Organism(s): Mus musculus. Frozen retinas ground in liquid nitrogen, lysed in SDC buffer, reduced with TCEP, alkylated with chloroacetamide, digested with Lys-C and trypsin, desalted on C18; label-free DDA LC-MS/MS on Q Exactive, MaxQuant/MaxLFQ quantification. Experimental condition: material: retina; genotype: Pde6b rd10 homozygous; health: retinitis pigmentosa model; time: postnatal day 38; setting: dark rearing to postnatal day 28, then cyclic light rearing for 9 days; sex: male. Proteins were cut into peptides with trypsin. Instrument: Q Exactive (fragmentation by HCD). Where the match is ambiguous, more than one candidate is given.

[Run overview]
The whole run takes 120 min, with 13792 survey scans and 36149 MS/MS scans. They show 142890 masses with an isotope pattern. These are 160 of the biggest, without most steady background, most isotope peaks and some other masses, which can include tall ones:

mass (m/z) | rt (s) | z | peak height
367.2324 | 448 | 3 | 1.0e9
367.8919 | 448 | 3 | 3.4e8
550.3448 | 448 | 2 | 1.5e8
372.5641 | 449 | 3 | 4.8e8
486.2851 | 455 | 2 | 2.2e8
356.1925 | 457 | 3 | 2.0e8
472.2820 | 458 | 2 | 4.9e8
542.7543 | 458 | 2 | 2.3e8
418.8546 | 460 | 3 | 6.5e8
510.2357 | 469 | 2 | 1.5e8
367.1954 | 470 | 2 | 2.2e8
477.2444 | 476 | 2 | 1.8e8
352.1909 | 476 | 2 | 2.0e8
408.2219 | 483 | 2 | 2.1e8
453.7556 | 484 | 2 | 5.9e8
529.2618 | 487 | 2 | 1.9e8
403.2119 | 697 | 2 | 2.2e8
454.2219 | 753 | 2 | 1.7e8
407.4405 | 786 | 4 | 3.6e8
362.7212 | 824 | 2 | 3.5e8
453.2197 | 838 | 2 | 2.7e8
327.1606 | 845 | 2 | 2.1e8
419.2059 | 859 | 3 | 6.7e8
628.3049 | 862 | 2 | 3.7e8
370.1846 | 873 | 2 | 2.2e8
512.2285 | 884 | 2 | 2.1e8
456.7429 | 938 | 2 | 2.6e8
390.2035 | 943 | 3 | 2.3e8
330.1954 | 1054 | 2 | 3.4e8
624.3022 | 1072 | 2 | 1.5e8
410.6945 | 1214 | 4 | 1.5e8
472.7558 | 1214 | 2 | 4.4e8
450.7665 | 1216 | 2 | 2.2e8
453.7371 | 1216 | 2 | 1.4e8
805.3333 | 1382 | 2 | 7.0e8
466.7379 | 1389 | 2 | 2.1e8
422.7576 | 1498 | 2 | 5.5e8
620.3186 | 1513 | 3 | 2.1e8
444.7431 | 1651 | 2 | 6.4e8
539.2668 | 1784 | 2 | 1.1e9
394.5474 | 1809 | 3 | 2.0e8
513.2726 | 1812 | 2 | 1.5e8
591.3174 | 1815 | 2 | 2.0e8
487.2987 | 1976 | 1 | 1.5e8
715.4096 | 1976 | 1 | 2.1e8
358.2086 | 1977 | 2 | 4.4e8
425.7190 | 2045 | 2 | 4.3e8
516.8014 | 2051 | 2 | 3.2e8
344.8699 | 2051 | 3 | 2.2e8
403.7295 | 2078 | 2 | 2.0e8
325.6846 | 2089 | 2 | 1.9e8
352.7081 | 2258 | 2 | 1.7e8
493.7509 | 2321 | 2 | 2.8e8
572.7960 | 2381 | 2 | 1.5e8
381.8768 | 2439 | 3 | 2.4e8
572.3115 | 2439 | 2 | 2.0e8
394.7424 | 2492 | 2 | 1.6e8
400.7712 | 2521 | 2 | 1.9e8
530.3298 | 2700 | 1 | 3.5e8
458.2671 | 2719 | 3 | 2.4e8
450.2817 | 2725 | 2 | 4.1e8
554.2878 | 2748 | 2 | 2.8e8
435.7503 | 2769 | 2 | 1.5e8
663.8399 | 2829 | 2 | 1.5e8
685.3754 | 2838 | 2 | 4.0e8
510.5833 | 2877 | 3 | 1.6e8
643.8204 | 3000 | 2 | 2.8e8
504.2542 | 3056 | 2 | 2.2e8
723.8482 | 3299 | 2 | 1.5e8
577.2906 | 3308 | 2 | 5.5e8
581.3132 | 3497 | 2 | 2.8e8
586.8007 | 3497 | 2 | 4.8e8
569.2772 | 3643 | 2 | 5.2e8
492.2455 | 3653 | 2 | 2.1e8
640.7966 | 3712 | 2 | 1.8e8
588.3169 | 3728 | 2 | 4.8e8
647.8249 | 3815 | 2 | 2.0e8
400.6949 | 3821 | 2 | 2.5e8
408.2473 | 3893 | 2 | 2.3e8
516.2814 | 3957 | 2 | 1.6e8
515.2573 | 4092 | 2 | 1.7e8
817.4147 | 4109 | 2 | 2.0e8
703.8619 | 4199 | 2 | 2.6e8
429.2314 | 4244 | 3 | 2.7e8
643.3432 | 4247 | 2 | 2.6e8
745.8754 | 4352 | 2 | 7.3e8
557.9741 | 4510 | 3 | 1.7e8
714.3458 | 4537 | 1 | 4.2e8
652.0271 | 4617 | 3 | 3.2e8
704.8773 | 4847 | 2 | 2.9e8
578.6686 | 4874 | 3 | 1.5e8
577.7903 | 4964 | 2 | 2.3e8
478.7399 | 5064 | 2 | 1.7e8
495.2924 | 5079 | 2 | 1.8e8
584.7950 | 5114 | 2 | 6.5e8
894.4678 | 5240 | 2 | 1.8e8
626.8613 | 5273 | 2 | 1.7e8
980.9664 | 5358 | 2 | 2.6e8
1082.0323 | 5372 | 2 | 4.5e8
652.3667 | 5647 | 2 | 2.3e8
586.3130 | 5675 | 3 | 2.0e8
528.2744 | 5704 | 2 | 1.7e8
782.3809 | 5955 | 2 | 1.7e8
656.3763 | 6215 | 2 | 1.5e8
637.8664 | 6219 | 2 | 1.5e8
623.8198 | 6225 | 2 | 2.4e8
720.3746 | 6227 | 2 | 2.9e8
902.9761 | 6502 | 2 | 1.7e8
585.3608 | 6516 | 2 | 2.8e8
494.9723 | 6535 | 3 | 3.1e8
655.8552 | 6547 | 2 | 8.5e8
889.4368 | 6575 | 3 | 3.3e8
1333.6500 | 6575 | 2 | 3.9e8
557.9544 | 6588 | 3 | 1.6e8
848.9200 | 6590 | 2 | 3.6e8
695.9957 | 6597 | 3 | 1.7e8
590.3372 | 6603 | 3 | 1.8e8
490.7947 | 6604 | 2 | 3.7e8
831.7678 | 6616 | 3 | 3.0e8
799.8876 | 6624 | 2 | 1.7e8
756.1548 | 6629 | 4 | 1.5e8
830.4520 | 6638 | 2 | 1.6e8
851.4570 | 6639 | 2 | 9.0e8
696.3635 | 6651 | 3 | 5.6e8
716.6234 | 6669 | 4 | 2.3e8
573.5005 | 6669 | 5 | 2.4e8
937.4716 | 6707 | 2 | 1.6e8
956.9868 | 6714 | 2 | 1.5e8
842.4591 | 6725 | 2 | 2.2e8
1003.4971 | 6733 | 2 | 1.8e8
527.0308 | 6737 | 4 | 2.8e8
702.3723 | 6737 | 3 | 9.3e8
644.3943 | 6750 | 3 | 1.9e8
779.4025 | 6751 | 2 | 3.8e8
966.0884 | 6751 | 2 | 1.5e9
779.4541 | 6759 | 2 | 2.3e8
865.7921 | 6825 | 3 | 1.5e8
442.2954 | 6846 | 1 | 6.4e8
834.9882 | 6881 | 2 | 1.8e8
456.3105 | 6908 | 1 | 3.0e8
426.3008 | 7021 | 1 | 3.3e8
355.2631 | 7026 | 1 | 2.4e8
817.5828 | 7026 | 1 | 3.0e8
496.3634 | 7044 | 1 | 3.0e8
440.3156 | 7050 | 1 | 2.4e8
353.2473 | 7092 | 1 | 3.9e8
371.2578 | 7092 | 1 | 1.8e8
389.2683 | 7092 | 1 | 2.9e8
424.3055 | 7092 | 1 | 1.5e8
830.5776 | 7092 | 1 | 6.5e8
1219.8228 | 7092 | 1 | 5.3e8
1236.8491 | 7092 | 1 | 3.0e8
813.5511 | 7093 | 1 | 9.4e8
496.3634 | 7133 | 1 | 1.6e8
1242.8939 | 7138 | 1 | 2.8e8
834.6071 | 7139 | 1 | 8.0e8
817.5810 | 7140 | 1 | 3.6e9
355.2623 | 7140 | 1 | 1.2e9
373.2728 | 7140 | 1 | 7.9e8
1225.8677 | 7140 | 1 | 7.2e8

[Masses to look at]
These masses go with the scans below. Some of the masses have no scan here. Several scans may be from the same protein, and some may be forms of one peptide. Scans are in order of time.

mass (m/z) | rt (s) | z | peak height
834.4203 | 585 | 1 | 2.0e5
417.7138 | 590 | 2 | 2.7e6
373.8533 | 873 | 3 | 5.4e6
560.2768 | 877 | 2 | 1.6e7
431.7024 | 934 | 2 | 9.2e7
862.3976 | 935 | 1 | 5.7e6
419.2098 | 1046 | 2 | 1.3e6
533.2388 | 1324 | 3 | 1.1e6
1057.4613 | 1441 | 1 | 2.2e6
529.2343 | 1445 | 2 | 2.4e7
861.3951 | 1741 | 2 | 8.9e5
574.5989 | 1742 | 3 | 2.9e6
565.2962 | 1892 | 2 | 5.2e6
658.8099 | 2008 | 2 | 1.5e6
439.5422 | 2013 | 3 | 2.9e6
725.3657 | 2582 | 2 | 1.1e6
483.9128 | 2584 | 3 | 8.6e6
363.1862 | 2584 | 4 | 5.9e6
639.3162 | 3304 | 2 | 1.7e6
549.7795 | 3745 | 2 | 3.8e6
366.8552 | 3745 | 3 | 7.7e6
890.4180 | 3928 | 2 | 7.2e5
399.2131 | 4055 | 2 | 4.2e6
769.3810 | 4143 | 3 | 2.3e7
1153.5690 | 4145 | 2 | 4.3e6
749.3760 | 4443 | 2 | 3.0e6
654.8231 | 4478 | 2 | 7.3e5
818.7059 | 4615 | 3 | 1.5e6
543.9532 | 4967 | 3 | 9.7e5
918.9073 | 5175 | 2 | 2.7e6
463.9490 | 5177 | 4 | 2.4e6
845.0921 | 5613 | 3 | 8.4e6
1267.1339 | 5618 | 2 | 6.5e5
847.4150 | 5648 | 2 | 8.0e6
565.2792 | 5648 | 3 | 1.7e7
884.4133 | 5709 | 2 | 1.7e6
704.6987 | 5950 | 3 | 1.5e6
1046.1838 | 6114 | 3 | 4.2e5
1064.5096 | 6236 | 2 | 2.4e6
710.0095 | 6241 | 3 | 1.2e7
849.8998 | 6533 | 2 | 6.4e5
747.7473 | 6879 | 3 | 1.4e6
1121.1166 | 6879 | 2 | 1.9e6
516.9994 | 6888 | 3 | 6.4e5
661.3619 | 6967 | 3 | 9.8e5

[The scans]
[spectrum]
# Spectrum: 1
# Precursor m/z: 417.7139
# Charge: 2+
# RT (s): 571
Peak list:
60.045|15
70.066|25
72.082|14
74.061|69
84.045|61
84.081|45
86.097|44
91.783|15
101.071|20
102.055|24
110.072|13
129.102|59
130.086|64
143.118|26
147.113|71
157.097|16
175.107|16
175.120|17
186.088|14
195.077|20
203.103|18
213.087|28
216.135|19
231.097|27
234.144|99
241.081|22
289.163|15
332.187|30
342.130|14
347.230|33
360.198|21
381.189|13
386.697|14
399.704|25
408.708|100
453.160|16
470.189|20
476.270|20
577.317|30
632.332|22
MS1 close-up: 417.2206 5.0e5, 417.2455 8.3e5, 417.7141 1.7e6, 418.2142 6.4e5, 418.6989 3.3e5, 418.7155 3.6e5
Peptide candidates:
#1 QETEISK [99%]
Annotated peaks:
| m/z | ion |
|---|---|
| 147.113 | y1 |
| 234.144 | y2 |
| 347.230 | y3 |
| 476.270 | y4 |
| 577.317 | y5 |
| 289.163 | y5^2 |
| 129.102 | y1-H2O |
| 130.086 | y1-NH3 |
| 216.135 | y2-H2O |
| 241.081 | b2-NH3 |
| 342.130 | b3-NH3 |
| 470.189 | b4-H2O |
| 101.071 | a1 |
| 408.708 | prec-H2O^2 |
| 203.103 | int ET-CO |
| 213.087 | int ET-H2O |
| 231.097 | int ET |
| 60.045 | imm(S) |
| 74.061 | imm(T) |
| 84.045 | imm(E-H2O) |
| 84.081 | imm(K-NH3) |
| 86.097 | imm(L/I) |
| 102.055 | imm(E) |

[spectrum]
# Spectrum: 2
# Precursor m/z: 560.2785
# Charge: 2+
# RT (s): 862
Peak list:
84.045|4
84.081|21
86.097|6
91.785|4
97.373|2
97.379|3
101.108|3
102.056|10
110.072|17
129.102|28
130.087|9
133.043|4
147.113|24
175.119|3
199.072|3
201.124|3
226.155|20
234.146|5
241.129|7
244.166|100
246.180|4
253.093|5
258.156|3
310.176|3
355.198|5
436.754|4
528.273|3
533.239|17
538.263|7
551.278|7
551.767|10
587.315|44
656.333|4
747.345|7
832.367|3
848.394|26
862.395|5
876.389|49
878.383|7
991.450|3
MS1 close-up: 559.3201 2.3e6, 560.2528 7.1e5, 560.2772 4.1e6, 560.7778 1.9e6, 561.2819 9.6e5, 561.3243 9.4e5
Peptide candidates:
#1 TRTLDC[Carbamidomethyl]EPK [99%]
Annotated peaks:
| m/z | ion |
|---|---|
| 147.113 | y1 |
| 244.166 | y2 |
| 533.239 | y4 |
| 862.395 | y7 |
| 258.156 | b2 |
| 587.315 | b5 |
| 747.345 | b6 |
| 876.389 | b7 |
| 129.102 | y1-H2O |
| 130.087 | y1-NH3 |
| 226.155 | y2-H2O |
| 355.198 | y3-H2O |
| 241.129 | b2-NH3 |
| 848.394 | a7 |
| 551.767 | prec-NH3^2 |
| 84.045 | imm(E-H2O) |
| 84.081 | imm(K-NH3) |
| 86.097 | imm(L/I) |
| 101.108 | imm(K) |
| 102.056 | imm(E) |
| 133.043 | imm(C(cam)) |

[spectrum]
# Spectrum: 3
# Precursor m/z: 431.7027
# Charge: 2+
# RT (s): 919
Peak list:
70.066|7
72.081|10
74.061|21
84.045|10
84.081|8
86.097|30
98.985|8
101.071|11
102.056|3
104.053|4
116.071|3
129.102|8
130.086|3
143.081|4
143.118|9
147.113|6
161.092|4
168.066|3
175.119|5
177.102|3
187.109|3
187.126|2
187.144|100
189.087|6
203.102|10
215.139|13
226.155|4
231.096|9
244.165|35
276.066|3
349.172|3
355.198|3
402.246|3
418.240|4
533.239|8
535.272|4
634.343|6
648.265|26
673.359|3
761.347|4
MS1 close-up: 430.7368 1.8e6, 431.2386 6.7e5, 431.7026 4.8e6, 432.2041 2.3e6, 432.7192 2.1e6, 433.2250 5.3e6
Compared with scan 2, the neutral mass is about 257.15 Da lighter. Shared peaks include scan 2's y1, y2 and y4.
Peptide candidates:
#1 TLDC[Carbamidomethyl]EPK [99%]
Annotated peaks:
| m/z | ion |
|---|---|
| 147.113 | y1 |
| 244.165 | y2 |
| 533.239 | y4 |
| 648.265 | y5 |
| 761.347 | y6 |
| 215.139 | b2 |
| 129.102 | y1-H2O |
| 130.086 | y1-NH3 |
| 226.155 | y2-H2O |
| 355.198 | y3-H2O |
| 74.061 | a1 |
| 187.144 | a2 |
| 276.066 | int DC[Carbamidomethyl] |
| 70.066 | imm(P) |
| 84.045 | imm(E-H2O) |
| 84.081 | imm(K-NH3) |
| 86.097 | imm(L/I) |
| 102.056 | imm(E) |

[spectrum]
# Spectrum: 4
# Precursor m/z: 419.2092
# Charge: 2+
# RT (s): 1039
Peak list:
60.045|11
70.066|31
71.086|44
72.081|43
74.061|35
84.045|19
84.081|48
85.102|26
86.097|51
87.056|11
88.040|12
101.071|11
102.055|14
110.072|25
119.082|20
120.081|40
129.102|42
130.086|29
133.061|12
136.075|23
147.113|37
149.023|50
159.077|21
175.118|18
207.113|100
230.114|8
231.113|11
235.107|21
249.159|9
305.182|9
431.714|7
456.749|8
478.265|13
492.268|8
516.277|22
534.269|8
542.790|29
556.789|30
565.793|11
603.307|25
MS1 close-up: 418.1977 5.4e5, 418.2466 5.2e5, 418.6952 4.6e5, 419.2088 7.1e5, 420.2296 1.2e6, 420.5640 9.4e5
Peptide candidates:
#1 SFSPNTGK [95%]
Annotated peaks:
| m/z | ion |
|---|---|
| 147.113 | y1 |
| 305.182 | y3 |
| 516.277 | y5 |
| 603.307 | y6 |
| 235.107 | b2 |
| 129.102 | y1-H2O |
| 130.086 | y1-NH3 |
| 60.045 | a1 |
| 207.113 | a2 |
| 70.066 | imm(P) |
| 74.061 | imm(T) |
| 84.081 | imm(K-NH3) |
| 87.056 | imm(N) |
| 120.081 | imm(F) |

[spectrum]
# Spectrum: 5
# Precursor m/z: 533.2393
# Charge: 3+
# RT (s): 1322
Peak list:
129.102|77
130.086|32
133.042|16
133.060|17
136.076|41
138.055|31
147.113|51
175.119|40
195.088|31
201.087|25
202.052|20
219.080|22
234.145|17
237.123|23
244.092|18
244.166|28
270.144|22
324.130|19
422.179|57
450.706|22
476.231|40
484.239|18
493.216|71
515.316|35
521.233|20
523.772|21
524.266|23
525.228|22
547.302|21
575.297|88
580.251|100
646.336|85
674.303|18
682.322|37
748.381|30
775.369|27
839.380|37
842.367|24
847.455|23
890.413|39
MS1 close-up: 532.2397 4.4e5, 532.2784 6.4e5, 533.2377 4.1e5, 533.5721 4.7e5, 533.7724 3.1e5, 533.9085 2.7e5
Peptide candidates:
#1 RSMTVAEDQSASC[Carbamidomethyl]R [99%]
Annotated peaks:
| m/z | ion |
|---|---|
| 175.119 | y1 |
| 422.179 | y3 |
| 493.216 | y4 |
| 580.251 | y5 |
| 476.231 | b4 |
| 575.297 | b5 |
| 646.336 | b6 |
| 775.369 | b7 |
| 890.413 | b8 |
| 547.302 | a5 |
| 133.042 | imm(C(cam)) |

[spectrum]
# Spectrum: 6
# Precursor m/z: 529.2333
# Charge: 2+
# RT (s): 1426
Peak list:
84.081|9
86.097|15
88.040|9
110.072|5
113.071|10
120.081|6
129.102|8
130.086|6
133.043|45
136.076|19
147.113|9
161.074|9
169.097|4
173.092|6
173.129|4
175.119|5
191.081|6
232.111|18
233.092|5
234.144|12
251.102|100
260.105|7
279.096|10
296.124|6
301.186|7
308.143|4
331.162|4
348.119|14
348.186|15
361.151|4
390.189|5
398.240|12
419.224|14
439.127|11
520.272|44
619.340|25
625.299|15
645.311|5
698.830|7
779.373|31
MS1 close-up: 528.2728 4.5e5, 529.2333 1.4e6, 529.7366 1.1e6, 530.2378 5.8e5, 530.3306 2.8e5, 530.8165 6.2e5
Peptide candidates:
#1 DYC[Carbamidomethyl]VTANSK [99%]
Annotated peaks:
| m/z | ion |
|---|---|
| 147.113 | y1 |
| 234.144 | y2 |
| 348.186 | y3 |
| 419.224 | y4 |
| 520.272 | y5 |
| 619.340 | y6 |
| 779.373 | y7 |
| 390.189 | y7^2 |
| 279.096 | b2 |
| 439.127 | b3 |
| 129.102 | y1-H2O |
| 130.086 | y1-NH3 |
| 331.162 | y3-NH3 |
| 88.040 | a1 |
| 251.102 | a2 |
| 173.092 | int TA |
| 232.111 | int C[Carbamidomethyl]V-CO |
| 260.105 | int C[Carbamidomethyl]V |
| 361.151 | int C[Carbamidomethyl]VT |
| 84.081 | imm(K-NH3) |
| 133.043 | imm(C(cam)) |
| 136.076 | imm(Y) |

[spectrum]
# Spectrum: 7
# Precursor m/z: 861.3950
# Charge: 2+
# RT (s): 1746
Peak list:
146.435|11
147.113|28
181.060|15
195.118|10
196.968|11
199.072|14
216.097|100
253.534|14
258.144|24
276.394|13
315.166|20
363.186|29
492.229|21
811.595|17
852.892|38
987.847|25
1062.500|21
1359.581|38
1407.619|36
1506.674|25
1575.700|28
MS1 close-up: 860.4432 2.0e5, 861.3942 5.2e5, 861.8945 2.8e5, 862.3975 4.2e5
Peptide candidates:
#1 SQVSEEEGREVESEK [90%]
Annotated peaks:
| m/z | ion |
|---|---|
| 147.113 | y1 |
| 363.186 | y3 |
| 492.229 | y4 |
| 1062.500 | y9 |
| 1407.619 | y12 |
| 1506.674 | y13 |
| 216.097 | b2 |
| 315.166 | b3 |
| 1359.581 | b12 |
| 258.144 | y2-H2O |
| 199.072 | b2-NH3 |
| 852.892 | prec-NH3^2 |

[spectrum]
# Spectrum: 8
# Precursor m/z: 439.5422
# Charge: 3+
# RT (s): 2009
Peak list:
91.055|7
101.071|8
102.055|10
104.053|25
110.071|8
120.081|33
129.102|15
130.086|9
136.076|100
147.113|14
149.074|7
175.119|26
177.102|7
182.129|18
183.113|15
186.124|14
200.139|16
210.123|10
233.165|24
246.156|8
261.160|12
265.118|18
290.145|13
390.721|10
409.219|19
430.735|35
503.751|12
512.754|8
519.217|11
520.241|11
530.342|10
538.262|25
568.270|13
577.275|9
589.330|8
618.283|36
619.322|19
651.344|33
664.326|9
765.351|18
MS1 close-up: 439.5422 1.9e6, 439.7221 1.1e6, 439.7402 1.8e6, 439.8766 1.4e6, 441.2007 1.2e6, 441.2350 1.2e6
Peptide candidates:
#1 YEEDSYNRLK [99%]
Annotated peaks:
| m/z | ion |
|---|---|
| 147.113 | y1 |
| 530.342 | y4 |
| 390.721 | y6^2 |
| 512.754 | y8^2 |
| 577.275 | y9^2 |
| 129.102 | y1-H2O |
| 130.086 | y1-NH3 |
| 200.139 | y3-NH3^2 |
| 503.751 | y8-H2O^2 |
| 568.270 | y9-H2O^2 |
| 265.118 | a2 |
| 102.055 | imm(E) |
| 136.076 | imm(Y) |

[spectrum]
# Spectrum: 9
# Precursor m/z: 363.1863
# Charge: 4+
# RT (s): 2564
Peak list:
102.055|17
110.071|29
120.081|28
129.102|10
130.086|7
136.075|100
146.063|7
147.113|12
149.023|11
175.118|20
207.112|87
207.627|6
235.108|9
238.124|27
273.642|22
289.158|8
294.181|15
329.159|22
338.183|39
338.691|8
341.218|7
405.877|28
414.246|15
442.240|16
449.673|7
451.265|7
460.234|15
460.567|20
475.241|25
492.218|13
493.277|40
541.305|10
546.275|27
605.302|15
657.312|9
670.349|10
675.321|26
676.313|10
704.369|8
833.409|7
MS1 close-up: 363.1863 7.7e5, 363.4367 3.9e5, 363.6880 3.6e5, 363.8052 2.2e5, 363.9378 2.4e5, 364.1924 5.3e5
Peptide candidates:
#1 AYGRDIVEAHYR [99%]
Annotated peaks:
| m/z | ion |
|---|---|
| 175.118 | y1 |
| 338.183 | y2 |
| 475.241 | y3 |
| 238.124 | y3^2 |
| 546.275 | y4 |
| 273.642 | y4^2 |
| 675.321 | y5 |
| 405.877 | y10^3 |
| 460.234 | y11^3 |
| 235.108 | b2 |
| 657.312 | y5-H2O |
| 329.159 | y5-H2O^2 |
| 207.112 | a2 |
| 442.240 | int GRDI |
| 492.218 | int YGRD |
| 102.055 | imm(E) |
| 110.071 | imm(H) |
| 136.075 | imm(Y) |
| 460.567 | y11^3 M+1 |

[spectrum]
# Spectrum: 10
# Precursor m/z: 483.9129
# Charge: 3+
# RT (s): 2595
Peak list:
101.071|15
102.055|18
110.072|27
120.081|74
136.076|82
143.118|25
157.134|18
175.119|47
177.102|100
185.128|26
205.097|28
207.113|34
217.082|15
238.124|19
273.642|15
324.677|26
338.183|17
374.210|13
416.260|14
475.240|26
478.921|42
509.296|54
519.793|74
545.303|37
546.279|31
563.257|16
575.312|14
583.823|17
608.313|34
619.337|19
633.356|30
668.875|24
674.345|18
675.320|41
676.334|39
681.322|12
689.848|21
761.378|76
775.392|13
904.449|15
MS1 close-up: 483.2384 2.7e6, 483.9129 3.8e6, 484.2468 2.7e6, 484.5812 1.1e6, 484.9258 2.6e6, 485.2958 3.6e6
The same neutral mass as scan 9, in a different charge state. Shared peaks include that scan's y1, y2, y3, y3^2, y4, y4^2 and y5.
Peptide candidates:
#1 AYGRDIVEAHYR [99%]
Annotated peaks:
| m/z | ion |
|---|---|
| 175.119 | y1 |
| 338.183 | y2 |
| 475.240 | y3 |
| 238.124 | y3^2 |
| 546.279 | y4 |
| 273.642 | y4^2 |
| 675.320 | y5 |
| 608.313 | y10^2 |
| 689.848 | y11^2 |
| 563.257 | b5 |
| 676.334 | b6 |
| 904.449 | b8 |
| 207.113 | a2 |
| 102.055 | imm(E) |
| 110.072 | imm(H) |
| 136.076 | imm(Y) |
Further peaks fit a co-eluting peptide: GFSEEQLR [z=2] - b2 205.097, y3 416.260, y4 545.303, y5 674.345, y6 761.378

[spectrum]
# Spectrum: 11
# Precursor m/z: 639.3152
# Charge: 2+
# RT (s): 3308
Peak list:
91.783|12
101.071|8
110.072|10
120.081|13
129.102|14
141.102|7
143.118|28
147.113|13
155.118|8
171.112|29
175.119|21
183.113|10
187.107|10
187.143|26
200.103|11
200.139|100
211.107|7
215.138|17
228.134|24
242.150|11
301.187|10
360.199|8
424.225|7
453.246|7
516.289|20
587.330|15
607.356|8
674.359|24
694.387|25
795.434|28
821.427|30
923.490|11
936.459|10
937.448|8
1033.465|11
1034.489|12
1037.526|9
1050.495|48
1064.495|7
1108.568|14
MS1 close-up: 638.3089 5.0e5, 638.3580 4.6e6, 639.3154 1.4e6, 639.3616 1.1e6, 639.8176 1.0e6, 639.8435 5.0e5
Peptide candidates:
#1 NINDFSAGVANR [99%]
Annotated peaks:
| m/z | ion |
|---|---|
| 175.119 | y1 |
| 360.199 | y3 |
| 516.289 | y5 |
| 587.330 | y6 |
| 674.359 | y7 |
| 821.427 | y8 |
| 936.459 | y9 |
| 1050.495 | y10 |
| 228.134 | b2 |
| 1033.465 | y10-NH3 |
| 211.107 | b2-NH3 |
| 200.139 | a2 |
| 143.118 | int VA-CO |
| 171.112 | int VA |
| 120.081 | imm(F) |

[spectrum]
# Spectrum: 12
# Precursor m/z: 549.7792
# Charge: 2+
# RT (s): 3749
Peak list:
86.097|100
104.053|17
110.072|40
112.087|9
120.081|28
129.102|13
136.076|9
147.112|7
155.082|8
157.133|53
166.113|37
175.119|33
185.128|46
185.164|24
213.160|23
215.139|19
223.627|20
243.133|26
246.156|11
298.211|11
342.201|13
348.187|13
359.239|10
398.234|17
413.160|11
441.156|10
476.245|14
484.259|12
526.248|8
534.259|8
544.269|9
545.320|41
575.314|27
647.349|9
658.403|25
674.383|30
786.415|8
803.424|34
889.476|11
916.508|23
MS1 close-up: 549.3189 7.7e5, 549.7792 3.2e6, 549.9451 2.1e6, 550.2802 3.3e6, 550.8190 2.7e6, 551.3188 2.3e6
Peptide candidates:
#1 MGDHLWIAR [99%]
Annotated peaks:
| m/z | ion |
|---|---|
| 175.119 | y1 |
| 246.156 | y2 |
| 359.239 | y3 |
| 545.320 | y4 |
| 658.403 | y5 |
| 398.234 | y6^2 |
| 484.259 | y8^2 |
| 441.156 | b4 |
| 413.160 | a4 |
| 86.097 | imm(L/I) |
| 104.053 | imm(M) |
| 110.072 | imm(H) |
| 112.087 | imm(R-NH3) |

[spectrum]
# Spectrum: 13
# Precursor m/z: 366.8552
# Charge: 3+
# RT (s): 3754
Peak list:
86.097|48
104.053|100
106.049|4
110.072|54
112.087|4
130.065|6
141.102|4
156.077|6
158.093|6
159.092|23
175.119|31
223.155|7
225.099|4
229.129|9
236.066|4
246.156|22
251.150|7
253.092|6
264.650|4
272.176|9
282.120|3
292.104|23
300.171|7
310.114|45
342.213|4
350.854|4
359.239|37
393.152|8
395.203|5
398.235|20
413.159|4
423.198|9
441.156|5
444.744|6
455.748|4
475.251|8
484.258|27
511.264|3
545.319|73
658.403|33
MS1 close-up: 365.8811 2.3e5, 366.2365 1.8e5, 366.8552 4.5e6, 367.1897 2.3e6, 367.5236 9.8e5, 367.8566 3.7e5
The same neutral mass as scan 12, in a different charge state and at about the same time. Shared peaks include scan 12's b4, y1, y2, y3, y4, y5, y6^2 and y8^2.
Peptide candidates:
#1 MGDHLWIAR [99%]
Annotated peaks:
| m/z | ion |
|---|---|
| 175.119 | y1 |
| 246.156 | y2 |
| 359.239 | y3 |
| 545.319 | y4 |
| 658.403 | y5 |
| 398.235 | y6^2 |
| 455.748 | y7^2 |
| 484.258 | y8^2 |
| 441.156 | b4 |
| 158.093 | y1-NH3 |
| 229.129 | y2-NH3 |
| 342.213 | y3-NH3 |
| 264.650 | y4-NH3^2 |
| 475.251 | y8-H2O^2 |
| 413.159 | a4 |
| 223.155 | int HL-CO |
| 225.099 | int DH-CO |
| 251.150 | int HL |
| 253.092 | int DH |
| 272.176 | int LW-CO |
| 300.171 | int LW |
| 310.114 | int GDH |
| 423.198 | int GDHL |
| 86.097 | imm(L/I) |
| 104.053 | imm(M) |
| 110.072 | imm(H) |
| 112.087 | imm(R-NH3) |
| 159.092 | imm(W) |

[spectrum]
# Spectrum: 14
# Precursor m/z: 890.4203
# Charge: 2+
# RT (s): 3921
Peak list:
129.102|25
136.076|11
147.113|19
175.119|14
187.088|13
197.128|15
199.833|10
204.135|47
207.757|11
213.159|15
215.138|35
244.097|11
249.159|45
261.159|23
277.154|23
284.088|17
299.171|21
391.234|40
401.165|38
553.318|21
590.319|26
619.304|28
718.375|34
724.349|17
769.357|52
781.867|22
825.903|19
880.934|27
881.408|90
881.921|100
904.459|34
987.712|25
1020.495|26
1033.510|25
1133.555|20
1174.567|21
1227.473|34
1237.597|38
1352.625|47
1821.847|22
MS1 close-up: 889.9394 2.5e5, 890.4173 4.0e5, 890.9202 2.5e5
Peptide candidates:
#1 EIGQDGFEWQRTEGK [99%]
Annotated peaks:
| m/z | ion |
|---|---|
| 147.113 | y1 |
| 204.135 | y2 |
| 590.319 | y5 |
| 718.375 | y6 |
| 904.459 | y7 |
| 1033.510 | y8 |
| 1237.597 | y10 |
| 619.304 | y10^2 |
| 1352.625 | y11 |
| 769.357 | y13^2 |
| 825.903 | y14^2 |
| 129.102 | y1-H2O |
| 215.138 | a2 |
| 881.408 | prec-H2O^2 |
| 299.171 | int IGQ |

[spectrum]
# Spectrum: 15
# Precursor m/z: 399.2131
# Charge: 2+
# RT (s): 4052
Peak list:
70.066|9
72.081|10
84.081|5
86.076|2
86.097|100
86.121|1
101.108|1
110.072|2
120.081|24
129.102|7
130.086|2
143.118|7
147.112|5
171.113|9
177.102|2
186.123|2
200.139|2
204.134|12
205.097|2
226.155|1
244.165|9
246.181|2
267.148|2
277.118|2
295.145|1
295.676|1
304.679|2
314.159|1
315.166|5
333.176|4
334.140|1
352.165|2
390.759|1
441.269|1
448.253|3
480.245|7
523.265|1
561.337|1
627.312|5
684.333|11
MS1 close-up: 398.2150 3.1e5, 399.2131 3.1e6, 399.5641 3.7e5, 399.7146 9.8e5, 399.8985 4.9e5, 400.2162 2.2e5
Peptide candidates:
#1 LGFFEGK [99%]
Annotated peaks:
| m/z | ion |
|---|---|
| 147.112 | y1 |
| 204.134 | y2 |
| 333.176 | y3 |
| 480.245 | y4 |
| 627.312 | y5 |
| 314.159 | y5^2 |
| 684.333 | y6 |
| 171.113 | b2 |
| 129.102 | y1-H2O |
| 130.086 | y1-NH3 |
| 186.123 | y2-H2O |
| 315.166 | y3-H2O |
| 143.118 | a2 |
| 177.102 | int GF-CO |
| 205.097 | int GF |
| 267.148 | int FF-CO |
| 277.118 | int FE |
| 295.145 | int FF |
| 334.140 | int FEG |
| 352.165 | int GFF |
| 84.081 | imm(K-NH3) |
| 86.097 | imm(L/I) |
| 101.108 | imm(K) |
| 120.081 | imm(F) |

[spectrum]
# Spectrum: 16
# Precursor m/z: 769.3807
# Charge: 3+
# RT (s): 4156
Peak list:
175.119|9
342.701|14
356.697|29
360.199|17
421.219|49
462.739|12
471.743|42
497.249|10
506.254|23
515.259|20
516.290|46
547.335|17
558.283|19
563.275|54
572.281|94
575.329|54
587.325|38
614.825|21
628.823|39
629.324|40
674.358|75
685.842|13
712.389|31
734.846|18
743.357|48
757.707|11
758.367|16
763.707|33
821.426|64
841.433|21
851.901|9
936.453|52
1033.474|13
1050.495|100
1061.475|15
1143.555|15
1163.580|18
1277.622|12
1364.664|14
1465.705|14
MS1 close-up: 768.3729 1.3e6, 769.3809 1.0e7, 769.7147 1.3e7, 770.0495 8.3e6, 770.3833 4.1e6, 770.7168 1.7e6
Compared with scan 11, the neutral mass is about 1028.50 Da heavier. Recurring here: scan 11's y1, y3, y5, y6, y7, y8, y9 and y10.
Peptide candidates:
#1 RLTGFHETSNINDFSAGVANR [99%]
Annotated peaks:
| m/z | ion |
|---|---|
| 175.119 | y1 |
| 360.199 | y3 |
| 516.290 | y5 |
| 587.325 | y6 |
| 674.358 | y7 |
| 821.426 | y8 |
| 936.453 | y9 |
| 1050.495 | y10 |
| 1163.580 | y11 |
| 1277.622 | y12 |
| 1364.664 | y13 |
| 1465.705 | y14 |
| 575.329 | b5 |
| 712.389 | b6 |
| 356.697 | b6^2 |
| 841.433 | b7 |
| 421.219 | b7^2 |
| 471.743 | b8^2 |
| 515.259 | b9^2 |
| 1143.555 | b10 |
| 572.281 | b10^2 |
| 628.823 | b11^2 |
| 685.842 | b12^2 |
| 743.357 | b13^2 |
| 1033.474 | y10-NH3 |
| 462.739 | b8-H2O^2 |
| 506.254 | b9-H2O^2 |
| 563.275 | b10-H2O^2 |
| 734.846 | b13-NH3^2 |
| 851.901 | b15-NH3^2 |
| 547.335 | a5 |
| 763.707 | prec-NH3^3 |
| 629.324 | b11^2 M+1 |

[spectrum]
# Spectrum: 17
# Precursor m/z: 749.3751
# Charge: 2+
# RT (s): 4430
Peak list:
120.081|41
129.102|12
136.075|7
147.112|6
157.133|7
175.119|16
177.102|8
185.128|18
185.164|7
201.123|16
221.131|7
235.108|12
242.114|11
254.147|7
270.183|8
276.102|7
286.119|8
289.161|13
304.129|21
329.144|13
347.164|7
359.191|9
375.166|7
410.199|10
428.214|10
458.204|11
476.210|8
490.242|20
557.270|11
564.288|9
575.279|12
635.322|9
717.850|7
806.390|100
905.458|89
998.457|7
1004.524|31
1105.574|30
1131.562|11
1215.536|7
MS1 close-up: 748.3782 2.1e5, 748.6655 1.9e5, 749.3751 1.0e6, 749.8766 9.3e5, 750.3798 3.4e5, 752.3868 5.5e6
Peptide candidates:
#1 FSSATVVGNAFQGGR [99%]
Annotated peaks:
| m/z | ion |
|---|---|
| 175.119 | y1 |
| 289.161 | y3 |
| 564.288 | y5 |
| 635.322 | y6 |
| 806.390 | y8 |
| 905.458 | y9 |
| 1004.524 | y10 |
| 1105.574 | y11 |
| 235.108 | b2 |
| 304.129 | b3-H2O |
| 375.166 | b4-H2O |
| 476.210 | b5-H2O |
| 575.279 | b6-H2O |
| 201.123 | int TV |
| 359.191 | int SATV |
| 120.081 | imm(F) |

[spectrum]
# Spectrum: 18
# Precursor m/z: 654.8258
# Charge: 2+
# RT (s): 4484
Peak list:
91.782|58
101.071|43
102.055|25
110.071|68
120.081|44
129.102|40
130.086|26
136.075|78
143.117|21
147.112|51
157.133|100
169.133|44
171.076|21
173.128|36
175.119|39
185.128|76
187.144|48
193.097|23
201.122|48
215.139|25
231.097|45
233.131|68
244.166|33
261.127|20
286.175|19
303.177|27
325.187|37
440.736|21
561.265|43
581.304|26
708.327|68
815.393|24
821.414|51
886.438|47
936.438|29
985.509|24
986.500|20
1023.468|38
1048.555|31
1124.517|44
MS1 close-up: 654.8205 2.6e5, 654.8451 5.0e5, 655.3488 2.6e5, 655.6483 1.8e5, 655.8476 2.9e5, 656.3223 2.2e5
Peptide candidates:
#1 ALTSDIFEEQR [99%]
Annotated peaks:
| m/z | ion |
|---|---|
| 175.119 | y1 |
| 303.177 | y2 |
| 561.265 | y4 |
| 708.327 | y5 |
| 821.414 | y6 |
| 936.438 | y7 |
| 1023.468 | y8 |
| 1124.517 | y9 |
| 185.128 | b2 |
| 286.175 | b3 |
| 157.133 | a2 |
| 101.071 | imm(Q) |
| 102.055 | imm(E) |
| 120.081 | imm(F) |

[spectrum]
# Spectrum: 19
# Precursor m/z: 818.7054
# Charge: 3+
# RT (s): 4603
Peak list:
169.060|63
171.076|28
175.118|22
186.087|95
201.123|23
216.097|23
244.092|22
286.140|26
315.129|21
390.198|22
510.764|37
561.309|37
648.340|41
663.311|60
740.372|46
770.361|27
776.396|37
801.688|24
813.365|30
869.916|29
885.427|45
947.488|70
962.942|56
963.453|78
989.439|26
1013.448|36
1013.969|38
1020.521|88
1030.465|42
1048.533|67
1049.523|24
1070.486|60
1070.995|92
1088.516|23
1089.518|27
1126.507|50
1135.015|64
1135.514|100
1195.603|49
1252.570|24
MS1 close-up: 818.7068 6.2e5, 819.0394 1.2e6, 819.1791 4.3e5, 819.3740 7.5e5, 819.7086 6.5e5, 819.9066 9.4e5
Peptide candidates:
#1 GQENTGETRVDSC[Carbamidomethyl]PFIC[Carbamidomethyl]LGGEK [90%]
Annotated peaks:
| m/z | ion |
|---|---|
| 390.198 | y4 |
| 663.311 | y6 |
| 776.396 | y7 |
| 1020.521 | y9 |
| 510.764 | y9^2 |
| 869.916 | y15^2 |
| 962.942 | y17^2 |
| 1070.486 | y19^2 |
| 1135.015 | y20^2 |
| 186.087 | b2 |
| 315.129 | b3 |
| 1126.507 | y20-NH3^2 |
| 169.060 | b2-NH3 |
| 244.092 | int GGE |
| 1070.995 | y19^2 M+1 |
| 1135.514 | y20^2 M+1 |

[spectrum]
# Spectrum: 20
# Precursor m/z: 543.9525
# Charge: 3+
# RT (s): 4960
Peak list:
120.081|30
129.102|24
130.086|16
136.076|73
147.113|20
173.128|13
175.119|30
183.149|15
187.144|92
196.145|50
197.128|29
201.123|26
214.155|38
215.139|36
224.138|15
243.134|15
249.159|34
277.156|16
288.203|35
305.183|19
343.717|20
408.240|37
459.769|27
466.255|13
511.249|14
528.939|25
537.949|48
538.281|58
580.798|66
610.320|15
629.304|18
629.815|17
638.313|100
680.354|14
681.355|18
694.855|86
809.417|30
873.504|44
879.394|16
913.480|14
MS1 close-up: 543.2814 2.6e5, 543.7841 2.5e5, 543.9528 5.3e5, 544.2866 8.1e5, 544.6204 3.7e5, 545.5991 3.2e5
Peptide candidates:
#1 QILDTEDELRELR [99%]
Annotated peaks:
| m/z | ion |
|---|---|
| 175.119 | y1 |
| 288.203 | y2 |
| 343.717 | y5^2 |
| 408.240 | y6^2 |
| 580.798 | y9^2 |
| 638.313 | y10^2 |
| 694.855 | y11^2 |
| 913.480 | y7-NH3 |
| 629.304 | y10-H2O^2 |
| 224.138 | b2-H2O |
| 214.155 | a2 |
| 537.949 | prec-H2O^3 |
| 538.281 | prec-NH3^3 |
| 215.139 | int EL-CO |
| 243.134 | int EL |

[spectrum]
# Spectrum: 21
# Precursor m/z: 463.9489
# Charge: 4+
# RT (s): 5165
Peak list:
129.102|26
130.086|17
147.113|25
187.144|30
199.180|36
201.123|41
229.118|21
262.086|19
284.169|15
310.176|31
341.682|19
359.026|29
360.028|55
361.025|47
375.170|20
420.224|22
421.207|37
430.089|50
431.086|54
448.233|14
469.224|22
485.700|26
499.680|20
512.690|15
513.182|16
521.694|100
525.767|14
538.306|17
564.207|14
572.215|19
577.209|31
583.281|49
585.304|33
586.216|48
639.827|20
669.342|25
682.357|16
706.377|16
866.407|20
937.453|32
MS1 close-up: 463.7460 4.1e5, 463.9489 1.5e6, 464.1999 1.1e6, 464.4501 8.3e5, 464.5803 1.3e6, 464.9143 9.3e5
Peptide candidates:
#1 TC[Carbamidomethyl]LLNETGDEPFQYK and a calcium ion in place of two protons (+37.947 Da), position not fixed by the fragments [40%]
#2 something unlisted [60%]
Annotated peaks:
| m/z | ion |
|---|---|
| 147.113 | y1 |
| 310.176 | y2 |
| 585.304 | y4 |
| 682.357 | y5 |
| 341.682 | y5^2 |
| 262.086 | b2 |
| 375.170 | b3 |
| 129.102 | y1-H2O |
| 130.086 | y1-NH3 |
| 420.224 | y3-H2O |
| 421.207 | y3-NH3 |

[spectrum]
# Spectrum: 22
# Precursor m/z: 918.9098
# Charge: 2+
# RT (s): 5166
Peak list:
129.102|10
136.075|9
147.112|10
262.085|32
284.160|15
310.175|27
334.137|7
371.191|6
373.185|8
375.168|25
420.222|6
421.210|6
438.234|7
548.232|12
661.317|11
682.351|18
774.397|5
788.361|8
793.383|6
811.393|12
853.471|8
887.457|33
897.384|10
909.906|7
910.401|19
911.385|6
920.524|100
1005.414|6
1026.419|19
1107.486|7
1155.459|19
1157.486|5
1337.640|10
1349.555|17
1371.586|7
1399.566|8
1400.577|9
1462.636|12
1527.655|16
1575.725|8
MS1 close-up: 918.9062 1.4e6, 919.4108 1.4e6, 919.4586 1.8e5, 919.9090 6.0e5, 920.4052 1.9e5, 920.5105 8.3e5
Peptide candidates:
#1 TC[Carbamidomethyl]LLNETGDEPFQYK plus a sodium ion in place of a proton (+21.982 Da), site not determined [90%]
Annotated peaks:
| m/z | ion |
|---|---|
| 147.112 | y1 |
| 310.175 | y2 |
| 438.234 | y3 |
| 682.351 | y5 |
| 811.393 | y6 |
| 1005.414 | y8 |
| 1349.555 | y11 |
| 1462.636 | y12 |
| 1575.725 | y13 |
| 788.361 | y13^2 |
| 262.085 | b2 |
| 375.168 | b3 |
| 1026.419 | b9 |
| 1155.459 | b10 |
| 1399.566 | b12 |
| 1527.655 | b13 |
| 129.102 | y1-H2O |
| 420.222 | y3-H2O |
| 421.210 | y3-NH3 |
| 793.383 | y6-H2O |
| 1371.586 | a12 |
| 909.906 | prec-H2O^2 |
| 910.401 | prec-NH3^2 |
| 373.185 | int PFQ |
| 136.075 | imm(Y) |
| 1400.577 | b12 M+1 |

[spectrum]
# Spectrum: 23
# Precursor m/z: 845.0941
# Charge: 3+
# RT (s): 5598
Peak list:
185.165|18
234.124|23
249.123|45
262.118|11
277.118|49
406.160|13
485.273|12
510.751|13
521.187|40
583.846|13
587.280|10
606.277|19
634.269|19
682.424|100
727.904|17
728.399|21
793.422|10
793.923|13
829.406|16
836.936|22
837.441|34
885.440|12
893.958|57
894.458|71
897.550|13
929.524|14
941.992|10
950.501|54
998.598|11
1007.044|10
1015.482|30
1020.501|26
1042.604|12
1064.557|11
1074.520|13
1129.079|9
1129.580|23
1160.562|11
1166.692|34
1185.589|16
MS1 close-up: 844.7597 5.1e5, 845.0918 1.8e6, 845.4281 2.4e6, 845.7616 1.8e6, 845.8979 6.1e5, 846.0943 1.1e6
Peptide candidates:
#1 FEEDIINSMSNSPATSKPPVTLR [99%]
Annotated peaks:
| m/z | ion |
|---|---|
| 682.424 | y6 |
| 897.550 | y8 |
| 998.598 | y9 |
| 1166.692 | y11 |
| 583.846 | y11^2 |
| 727.904 | y14^2 |
| 793.422 | y15^2 |
| 836.936 | y16^2 |
| 893.958 | y17^2 |
| 950.501 | y18^2 |
| 1007.044 | y19^2 |
| 1064.557 | y20^2 |
| 1129.079 | y21^2 |
| 277.118 | b2 |
| 406.160 | b3 |
| 521.187 | b4 |
| 634.269 | b5 |
| 885.440 | y17-NH3^2 |
| 941.992 | y18-NH3^2 |
| 249.123 | a2 |
| 606.277 | a5 |
| 485.273 | int PATSK |
| 793.923 | y15^2 M+1 |
| 837.441 | y16^2 M+1 |
| 894.458 | y17^2 M+1 |
| 1129.580 | y21^2 M+1 |

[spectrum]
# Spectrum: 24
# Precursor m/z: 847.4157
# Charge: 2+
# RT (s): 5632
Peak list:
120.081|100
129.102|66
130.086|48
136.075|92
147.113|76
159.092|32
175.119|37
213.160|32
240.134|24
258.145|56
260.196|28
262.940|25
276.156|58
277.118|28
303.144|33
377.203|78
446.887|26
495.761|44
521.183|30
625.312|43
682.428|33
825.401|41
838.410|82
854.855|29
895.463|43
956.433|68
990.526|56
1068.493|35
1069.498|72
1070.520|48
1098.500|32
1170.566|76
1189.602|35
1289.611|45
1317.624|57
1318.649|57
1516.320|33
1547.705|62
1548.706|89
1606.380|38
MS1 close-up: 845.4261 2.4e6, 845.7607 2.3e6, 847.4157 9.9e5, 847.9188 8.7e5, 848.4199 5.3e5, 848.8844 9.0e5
Peptide candidates:
#1 YRWTEYGLTFTEK [99%]
Annotated peaks:
| m/z | ion |
|---|---|
| 147.113 | y1 |
| 276.156 | y2 |
| 377.203 | y3 |
| 625.312 | y5 |
| 956.433 | b7 |
| 1069.498 | b8 |
| 1170.566 | b9 |
| 1317.624 | b10 |
| 1547.705 | b12 |
| 129.102 | y1-H2O |
| 130.086 | y1-NH3 |
| 258.145 | y2-H2O |
| 1070.520 | y9-NH3 |
| 303.144 | b2-NH3 |
| 838.410 | prec-H2O^2 |
| 120.081 | imm(F) |
| 136.075 | imm(Y) |
| 159.092 | imm(W) |
| 1548.706 | b12 M+1 |

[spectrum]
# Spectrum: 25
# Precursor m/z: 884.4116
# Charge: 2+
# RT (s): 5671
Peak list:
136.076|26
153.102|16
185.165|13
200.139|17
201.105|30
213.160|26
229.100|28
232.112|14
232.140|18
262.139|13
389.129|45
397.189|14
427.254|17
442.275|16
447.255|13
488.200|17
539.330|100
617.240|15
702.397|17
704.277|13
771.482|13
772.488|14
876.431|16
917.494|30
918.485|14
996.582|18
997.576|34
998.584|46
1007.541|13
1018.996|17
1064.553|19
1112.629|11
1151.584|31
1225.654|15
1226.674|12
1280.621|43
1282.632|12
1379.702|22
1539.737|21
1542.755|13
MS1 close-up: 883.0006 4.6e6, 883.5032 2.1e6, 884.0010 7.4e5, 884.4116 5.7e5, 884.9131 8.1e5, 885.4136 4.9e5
Peptide candidates:
#1 PMC[Carbamidomethyl]VESFSQYPPLGR [99%]
Annotated peaks:
| m/z | ion |
|---|---|
| 232.140 | y2 |
| 442.275 | y4 |
| 539.330 | y5 |
| 702.397 | y6 |
| 917.494 | y8 |
| 1064.553 | y9 |
| 1151.584 | y10 |
| 1280.621 | y11 |
| 1379.702 | y12 |
| 1539.737 | y13 |
| 229.100 | b2 |
| 389.129 | b3 |
| 488.200 | b4 |
| 617.240 | b5 |
| 704.277 | b6 |
| 201.105 | a2 |
| 136.076 | imm(Y) |

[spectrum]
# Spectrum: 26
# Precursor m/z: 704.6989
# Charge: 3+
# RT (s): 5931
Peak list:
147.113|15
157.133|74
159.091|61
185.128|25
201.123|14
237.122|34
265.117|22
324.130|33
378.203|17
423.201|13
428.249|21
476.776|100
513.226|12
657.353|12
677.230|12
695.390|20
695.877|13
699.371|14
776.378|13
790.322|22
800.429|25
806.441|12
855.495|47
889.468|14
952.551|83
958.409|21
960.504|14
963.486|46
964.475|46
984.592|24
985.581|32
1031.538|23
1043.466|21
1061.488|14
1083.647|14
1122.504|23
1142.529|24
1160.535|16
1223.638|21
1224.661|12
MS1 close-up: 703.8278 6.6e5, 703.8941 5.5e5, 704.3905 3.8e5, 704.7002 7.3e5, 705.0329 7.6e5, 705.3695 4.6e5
Peptide candidates:
#1 ALSEC[Carbamidomethyl]YHLSVPPAVNLVDK [90%]
Annotated peaks:
| m/z | ion |
|---|---|
| 147.113 | y1 |
| 855.495 | y8 |
| 428.249 | y8^2 |
| 952.551 | y9 |
| 476.776 | y9^2 |
| 964.475 | y17^2 |
| 185.128 | b2 |
| 1160.535 | b10 |
| 1043.466 | b9-H2O |
| 1142.529 | b10-H2O |
| 157.133 | a2 |
| 201.123 | int LS |

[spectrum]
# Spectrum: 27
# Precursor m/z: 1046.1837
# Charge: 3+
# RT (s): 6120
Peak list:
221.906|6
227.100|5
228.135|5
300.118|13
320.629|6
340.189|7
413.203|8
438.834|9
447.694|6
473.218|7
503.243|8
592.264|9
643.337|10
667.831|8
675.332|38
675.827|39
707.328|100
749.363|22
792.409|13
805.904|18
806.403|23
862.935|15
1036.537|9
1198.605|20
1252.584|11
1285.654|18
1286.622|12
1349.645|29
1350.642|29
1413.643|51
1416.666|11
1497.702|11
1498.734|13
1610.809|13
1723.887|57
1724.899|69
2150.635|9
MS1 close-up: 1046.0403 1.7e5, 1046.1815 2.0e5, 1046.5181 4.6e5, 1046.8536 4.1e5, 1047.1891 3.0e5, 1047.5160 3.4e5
Peptide candidates:
#1 YPELPAREELPSDLLPPTSSPM[Oxidation]PSPM[Oxidation]PR [60%]
#2 something unlisted [40%]
Annotated peaks:
| m/z | ion |
|---|---|
| 1413.643 | y13 |
| 707.328 | y13^2 |
| 503.243 | b4 |
| 1198.605 | b10 |
| 1497.702 | b13 |
| 749.363 | b13^2 |
| 1610.809 | b14 |
| 805.904 | b14^2 |
| 1723.887 | b15 |
| 1349.645 | y13-CH4SO |
| 675.332 | y13-CH4SO^2 |
| 1350.642 | b25-H2O^2 |
| 227.100 | int PE |
| 300.118 | int PSD |
| 413.203 | int LPSD |
| 675.827 | y13-CH4SO^2 M+1 |
| 806.403 | b14^2 M+1 |
| 1724.899 | b15 M+1 |

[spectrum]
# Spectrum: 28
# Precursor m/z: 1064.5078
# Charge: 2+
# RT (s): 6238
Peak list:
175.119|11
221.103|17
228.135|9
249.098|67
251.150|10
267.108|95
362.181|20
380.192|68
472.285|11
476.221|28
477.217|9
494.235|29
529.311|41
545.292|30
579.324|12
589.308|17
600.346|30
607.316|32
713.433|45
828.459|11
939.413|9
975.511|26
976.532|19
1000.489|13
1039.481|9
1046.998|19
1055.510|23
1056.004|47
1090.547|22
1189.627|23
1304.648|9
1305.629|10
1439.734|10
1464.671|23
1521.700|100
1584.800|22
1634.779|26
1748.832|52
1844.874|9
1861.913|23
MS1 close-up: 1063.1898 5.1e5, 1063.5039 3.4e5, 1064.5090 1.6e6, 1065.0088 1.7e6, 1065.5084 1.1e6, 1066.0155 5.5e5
Peptide candidates:
#1 EHINLGC[Carbamidomethyl]DVDFDIAGPSIR [99%]
Annotated peaks:
| m/z | ion |
|---|---|
| 175.119 | y1 |
| 472.285 | y4 |
| 529.311 | y5 |
| 600.346 | y6 |
| 713.433 | y7 |
| 828.459 | y8 |
| 975.511 | y9 |
| 1090.547 | y10 |
| 1189.627 | y11 |
| 1304.648 | y12 |
| 1464.671 | y13 |
| 1521.700 | y14 |
| 1634.779 | y15 |
| 1748.832 | y16 |
| 1861.913 | y17 |
| 267.108 | b2 |
| 380.192 | b3 |
| 494.235 | b4 |
| 607.316 | b5 |
| 939.413 | b8 |
| 1844.874 | y17-NH3 |
| 249.098 | b2-H2O |
| 362.181 | b3-H2O |
| 476.221 | b4-H2O |
| 477.217 | b4-NH3 |
| 589.308 | b5-H2O |
| 579.324 | a5 |
| 1055.510 | prec-H2O^2 |
| 1056.004 | prec-NH3^2 |
| 228.135 | int IN |
| 251.150 | int HI |

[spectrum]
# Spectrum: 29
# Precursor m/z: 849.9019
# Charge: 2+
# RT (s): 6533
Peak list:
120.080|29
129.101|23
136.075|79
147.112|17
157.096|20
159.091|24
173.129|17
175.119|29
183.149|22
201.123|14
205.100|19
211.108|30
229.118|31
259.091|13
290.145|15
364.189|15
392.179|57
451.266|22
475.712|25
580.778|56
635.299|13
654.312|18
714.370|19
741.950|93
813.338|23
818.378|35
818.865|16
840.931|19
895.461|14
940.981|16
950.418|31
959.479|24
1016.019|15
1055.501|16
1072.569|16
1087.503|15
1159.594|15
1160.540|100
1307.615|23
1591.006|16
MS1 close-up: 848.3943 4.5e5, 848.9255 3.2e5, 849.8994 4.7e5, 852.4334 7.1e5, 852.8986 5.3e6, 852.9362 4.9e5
Peptide candidates:
#1 [Acetyl]-SVYFPIHC[Carbamidomethyl]SDYLR [99%]
Annotated peaks:
| m/z | ion |
|---|---|
| 175.119 | y1 |
| 451.266 | y3 |
| 950.418 | y7 |
| 475.712 | y7^2 |
| 1160.540 | y9 |
| 580.778 | y9^2 |
| 1307.615 | y10 |
| 654.312 | y10^2 |
| 229.118 | b2 |
| 392.179 | b3 |
| 211.108 | b2-H2O |
| 201.123 | a2 |
| 364.189 | a3 |
| 120.080 | imm(F) |
| 136.075 | imm(Y) |

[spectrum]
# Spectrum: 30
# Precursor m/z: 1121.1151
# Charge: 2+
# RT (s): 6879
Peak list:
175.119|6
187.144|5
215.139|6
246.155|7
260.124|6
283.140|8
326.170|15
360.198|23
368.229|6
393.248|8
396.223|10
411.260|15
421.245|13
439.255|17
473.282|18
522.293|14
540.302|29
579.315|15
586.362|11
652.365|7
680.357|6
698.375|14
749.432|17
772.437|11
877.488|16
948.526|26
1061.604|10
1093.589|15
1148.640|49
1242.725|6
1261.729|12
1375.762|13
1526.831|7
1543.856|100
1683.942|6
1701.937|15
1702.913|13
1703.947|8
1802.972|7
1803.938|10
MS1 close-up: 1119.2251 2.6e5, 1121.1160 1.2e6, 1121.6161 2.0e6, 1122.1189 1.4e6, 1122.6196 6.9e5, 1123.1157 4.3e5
Peptide candidates:
#1 [Gln->pyro-Glu]-QITITGTPANISLAQYLINAR [99%]
Annotated peaks:
| m/z | ion |
|---|---|
| 175.119 | y1 |
| 246.155 | y2 |
| 360.198 | y3 |
| 473.282 | y4 |
| 586.362 | y5 |
| 749.432 | y6 |
| 877.488 | y7 |
| 948.526 | y8 |
| 1061.604 | y9 |
| 1148.640 | y10 |
| 1261.729 | y11 |
| 1375.762 | y12 |
| 1543.856 | y14 |
| 772.437 | y14^2 |
| 1701.937 | y16 |
| 1802.972 | y17 |
| 326.170 | b3 |
| 439.255 | b4 |
| 540.302 | b5 |
| 698.375 | b7 |
| 1093.589 | b11 |
| 1526.831 | y14-NH3 |
| 421.245 | b4-H2O |
| 522.293 | b5-H2O |
| 579.315 | b6-H2O |
| 680.357 | b7-H2O |
| 411.260 | a4 |
| 187.144 | int IT-CO |
| 215.139 | int IT |
| 260.124 | int TGT |
| 283.140 | int PAN |
| 396.223 | int PANI |

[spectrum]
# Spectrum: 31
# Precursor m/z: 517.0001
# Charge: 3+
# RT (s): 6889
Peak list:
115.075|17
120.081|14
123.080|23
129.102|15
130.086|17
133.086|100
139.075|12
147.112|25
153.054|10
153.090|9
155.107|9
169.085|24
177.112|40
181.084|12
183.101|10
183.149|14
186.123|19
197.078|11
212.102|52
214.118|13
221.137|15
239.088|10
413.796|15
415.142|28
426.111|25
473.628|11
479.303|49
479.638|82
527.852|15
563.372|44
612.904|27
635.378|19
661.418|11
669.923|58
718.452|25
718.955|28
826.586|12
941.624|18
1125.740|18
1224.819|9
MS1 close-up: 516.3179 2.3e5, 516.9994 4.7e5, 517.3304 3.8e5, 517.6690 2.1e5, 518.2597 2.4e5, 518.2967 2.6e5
Peptide candidates:
#1 LPNVALDLLRLALK [99%]
Annotated peaks:
| m/z | ion |
|---|---|
| 147.112 | y1 |
| 826.586 | y7 |
| 413.796 | y7^2 |
| 527.852 | y9^2 |
| 1125.740 | y10 |
| 563.372 | y10^2 |
| 612.904 | y11^2 |
| 669.923 | y12^2 |
| 718.452 | y13^2 |
| 479.303 | y13^3 |
| 129.102 | y1-H2O |
| 130.086 | y1-NH3 |
| 661.418 | y12-NH3^2 |
| 183.149 | a2 |
| 479.638 | y13^3 M+1 |
| 718.955 | y13^2 M+1 |

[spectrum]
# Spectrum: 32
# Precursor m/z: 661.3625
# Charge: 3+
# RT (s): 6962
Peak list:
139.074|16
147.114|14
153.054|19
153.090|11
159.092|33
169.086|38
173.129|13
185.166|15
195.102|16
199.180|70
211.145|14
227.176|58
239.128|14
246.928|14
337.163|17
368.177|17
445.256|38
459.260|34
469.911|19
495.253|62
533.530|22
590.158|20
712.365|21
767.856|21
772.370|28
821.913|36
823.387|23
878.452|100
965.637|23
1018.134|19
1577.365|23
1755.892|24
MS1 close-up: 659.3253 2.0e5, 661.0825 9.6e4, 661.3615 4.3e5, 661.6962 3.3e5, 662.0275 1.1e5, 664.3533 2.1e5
Peptide candidates: unidentified

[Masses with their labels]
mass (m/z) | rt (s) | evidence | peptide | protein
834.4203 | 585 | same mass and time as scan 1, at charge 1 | QETEISK | a variant or close relative of Epb41
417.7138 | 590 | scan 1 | QETEISK | a variant or close relative of Epb41
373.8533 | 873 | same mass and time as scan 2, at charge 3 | TRTLDC[Carbamidomethyl]EPK | Glul
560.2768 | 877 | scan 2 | TRTLDC[Carbamidomethyl]EPK | Glul
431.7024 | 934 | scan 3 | TLDC[Carbamidomethyl]EPK | Glul
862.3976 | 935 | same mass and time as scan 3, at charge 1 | TLDC[Carbamidomethyl]EPK | Glul
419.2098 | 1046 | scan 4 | SFSPNTGK | Vdac1
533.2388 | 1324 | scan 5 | RSMTVAEDQSASC[Carbamidomethyl]R | Map4
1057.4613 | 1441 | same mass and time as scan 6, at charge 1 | DYC[Carbamidomethyl]VTANSK | Ldha
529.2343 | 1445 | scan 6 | DYC[Carbamidomethyl]VTANSK | Ldha
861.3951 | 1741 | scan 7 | SQVSEEEGREVESEK | Epb41
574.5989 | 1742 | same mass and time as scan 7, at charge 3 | SQVSEEEGREVESEK | Epb41
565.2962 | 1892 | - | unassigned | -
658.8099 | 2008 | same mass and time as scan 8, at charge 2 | YEEDSYNRLK | Fdps
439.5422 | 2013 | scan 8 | YEEDSYNRLK | Fdps
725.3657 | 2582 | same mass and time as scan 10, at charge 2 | AYGRDIVEAHYR | Glul
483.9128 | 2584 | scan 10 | AYGRDIVEAHYR | Glul
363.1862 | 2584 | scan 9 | AYGRDIVEAHYR | Glul
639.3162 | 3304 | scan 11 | NINDFSAGVANR | Glul
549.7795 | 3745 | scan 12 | MGDHLWIAR | Glul
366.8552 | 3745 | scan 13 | MGDHLWIAR | Glul
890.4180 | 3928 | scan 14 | EIGQDGFEWQRTEGK | Map4
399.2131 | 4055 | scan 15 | LGFFEGK | Map4
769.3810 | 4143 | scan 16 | RLTGFHETSNINDFSAGVANR | Glul
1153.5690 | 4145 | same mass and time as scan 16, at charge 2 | RLTGFHETSNINDFSAGVANR | Glul
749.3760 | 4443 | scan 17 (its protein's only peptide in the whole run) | FSSATVVGNAFQGGR | Grifin (rests on one peptide)
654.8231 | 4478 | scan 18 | ALTSDIFEEQR | Nqo2
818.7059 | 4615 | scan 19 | GQENTGETRVDSC[Carbamidomethyl]PFIC[Carbamidomethyl]LGGEK | Map4
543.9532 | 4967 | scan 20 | QILDTEDELRELR | Pde1b
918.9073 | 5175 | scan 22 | TC[Carbamidomethyl]LLNETGDEPFQYK and a sodium ion in place of a proton (+21.982 Da), position not fixed by the fragments | Glul
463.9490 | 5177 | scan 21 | TC[Carbamidomethyl]LLNETGDEPFQYK, carrying a calcium ion in place of two protons (+37.947 Da) at an undetermined site (only a guess) | Glul, if the peptide is right
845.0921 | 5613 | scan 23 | FEEDIINSMSNSPATSKPPVTLR | Pcbp3
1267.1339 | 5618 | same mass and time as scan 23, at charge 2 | FEEDIINSMSNSPATSKPPVTLR | Pcbp3
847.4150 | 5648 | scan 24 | YRWTEYGLTFTEK | Vdac1
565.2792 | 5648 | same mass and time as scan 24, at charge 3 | YRWTEYGLTFTEK | Vdac1
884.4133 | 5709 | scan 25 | PMC[Carbamidomethyl]VESFSQYPPLGR | Eef1a2
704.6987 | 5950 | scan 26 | ALSEC[Carbamidomethyl]YHLSVPPAVNLVDK | Map4
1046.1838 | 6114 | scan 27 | YPELPAREELPSDLLPPTSSPM[Oxidation]PSPM[Oxidation]PR (uncertain) | Map4, if the peptide is right
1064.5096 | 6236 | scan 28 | EHINLGC[Carbamidomethyl]DVDFDIAGPSIR | Vdac1
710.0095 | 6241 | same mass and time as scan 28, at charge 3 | EHINLGC[Carbamidomethyl]DVDFDIAGPSIR | Vdac1
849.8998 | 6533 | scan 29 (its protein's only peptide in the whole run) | [Acetyl]-SVYFPIHC[Carbamidomethyl]SDYLR | Lbh (rests on one peptide)
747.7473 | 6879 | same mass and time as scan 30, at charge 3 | [Gln->pyro-Glu]-QITITGTPANISLAQYLINAR | Pcbp3
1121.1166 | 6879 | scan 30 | [Gln->pyro-Glu]-QITITGTPANISLAQYLINAR | Pcbp3
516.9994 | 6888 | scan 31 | LPNVALDLLRLALK | Mybbp1a
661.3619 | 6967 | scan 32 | unassigned | -

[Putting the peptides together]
- Scans 1 and 7: 2 peptides of Protein 4.1 (Epb41, P48193) or of its close relatives.
- Scans 2, 3, 9, 10, 11, 12, 13, 16 and 22: 7 peptides of Glutamine synthetase (Glul, P15105). These scans cover residues 44-52, 170-181, 214-222, 299-319 and 358-372 of its 373 residues. Scan 21 may belong here too.
- Scans 4, 24 and 28: 3 peptides of Non-selective voltage-gated ion channel VDAC1 (Vdac1, Q60932). These scans cover residues 75-87, 115-122 and 134-152 of its 296 residues.
- Scans 5, 14, 15, 19 and 26: 5 peptides of Microtubule-associated protein (Map4, E9PZ43). These scans cover residues 37-51, 81-87, 296-314, 351-364 and 433-454 of its 933 residues. Scan 27 may belong here too.
- Scans 23 and 30: 2 peptides of Poly(rC)-binding protein 3 (Pcbp3, P57722). These scans cover residues 111-133 and 340-360 of its 371 residues.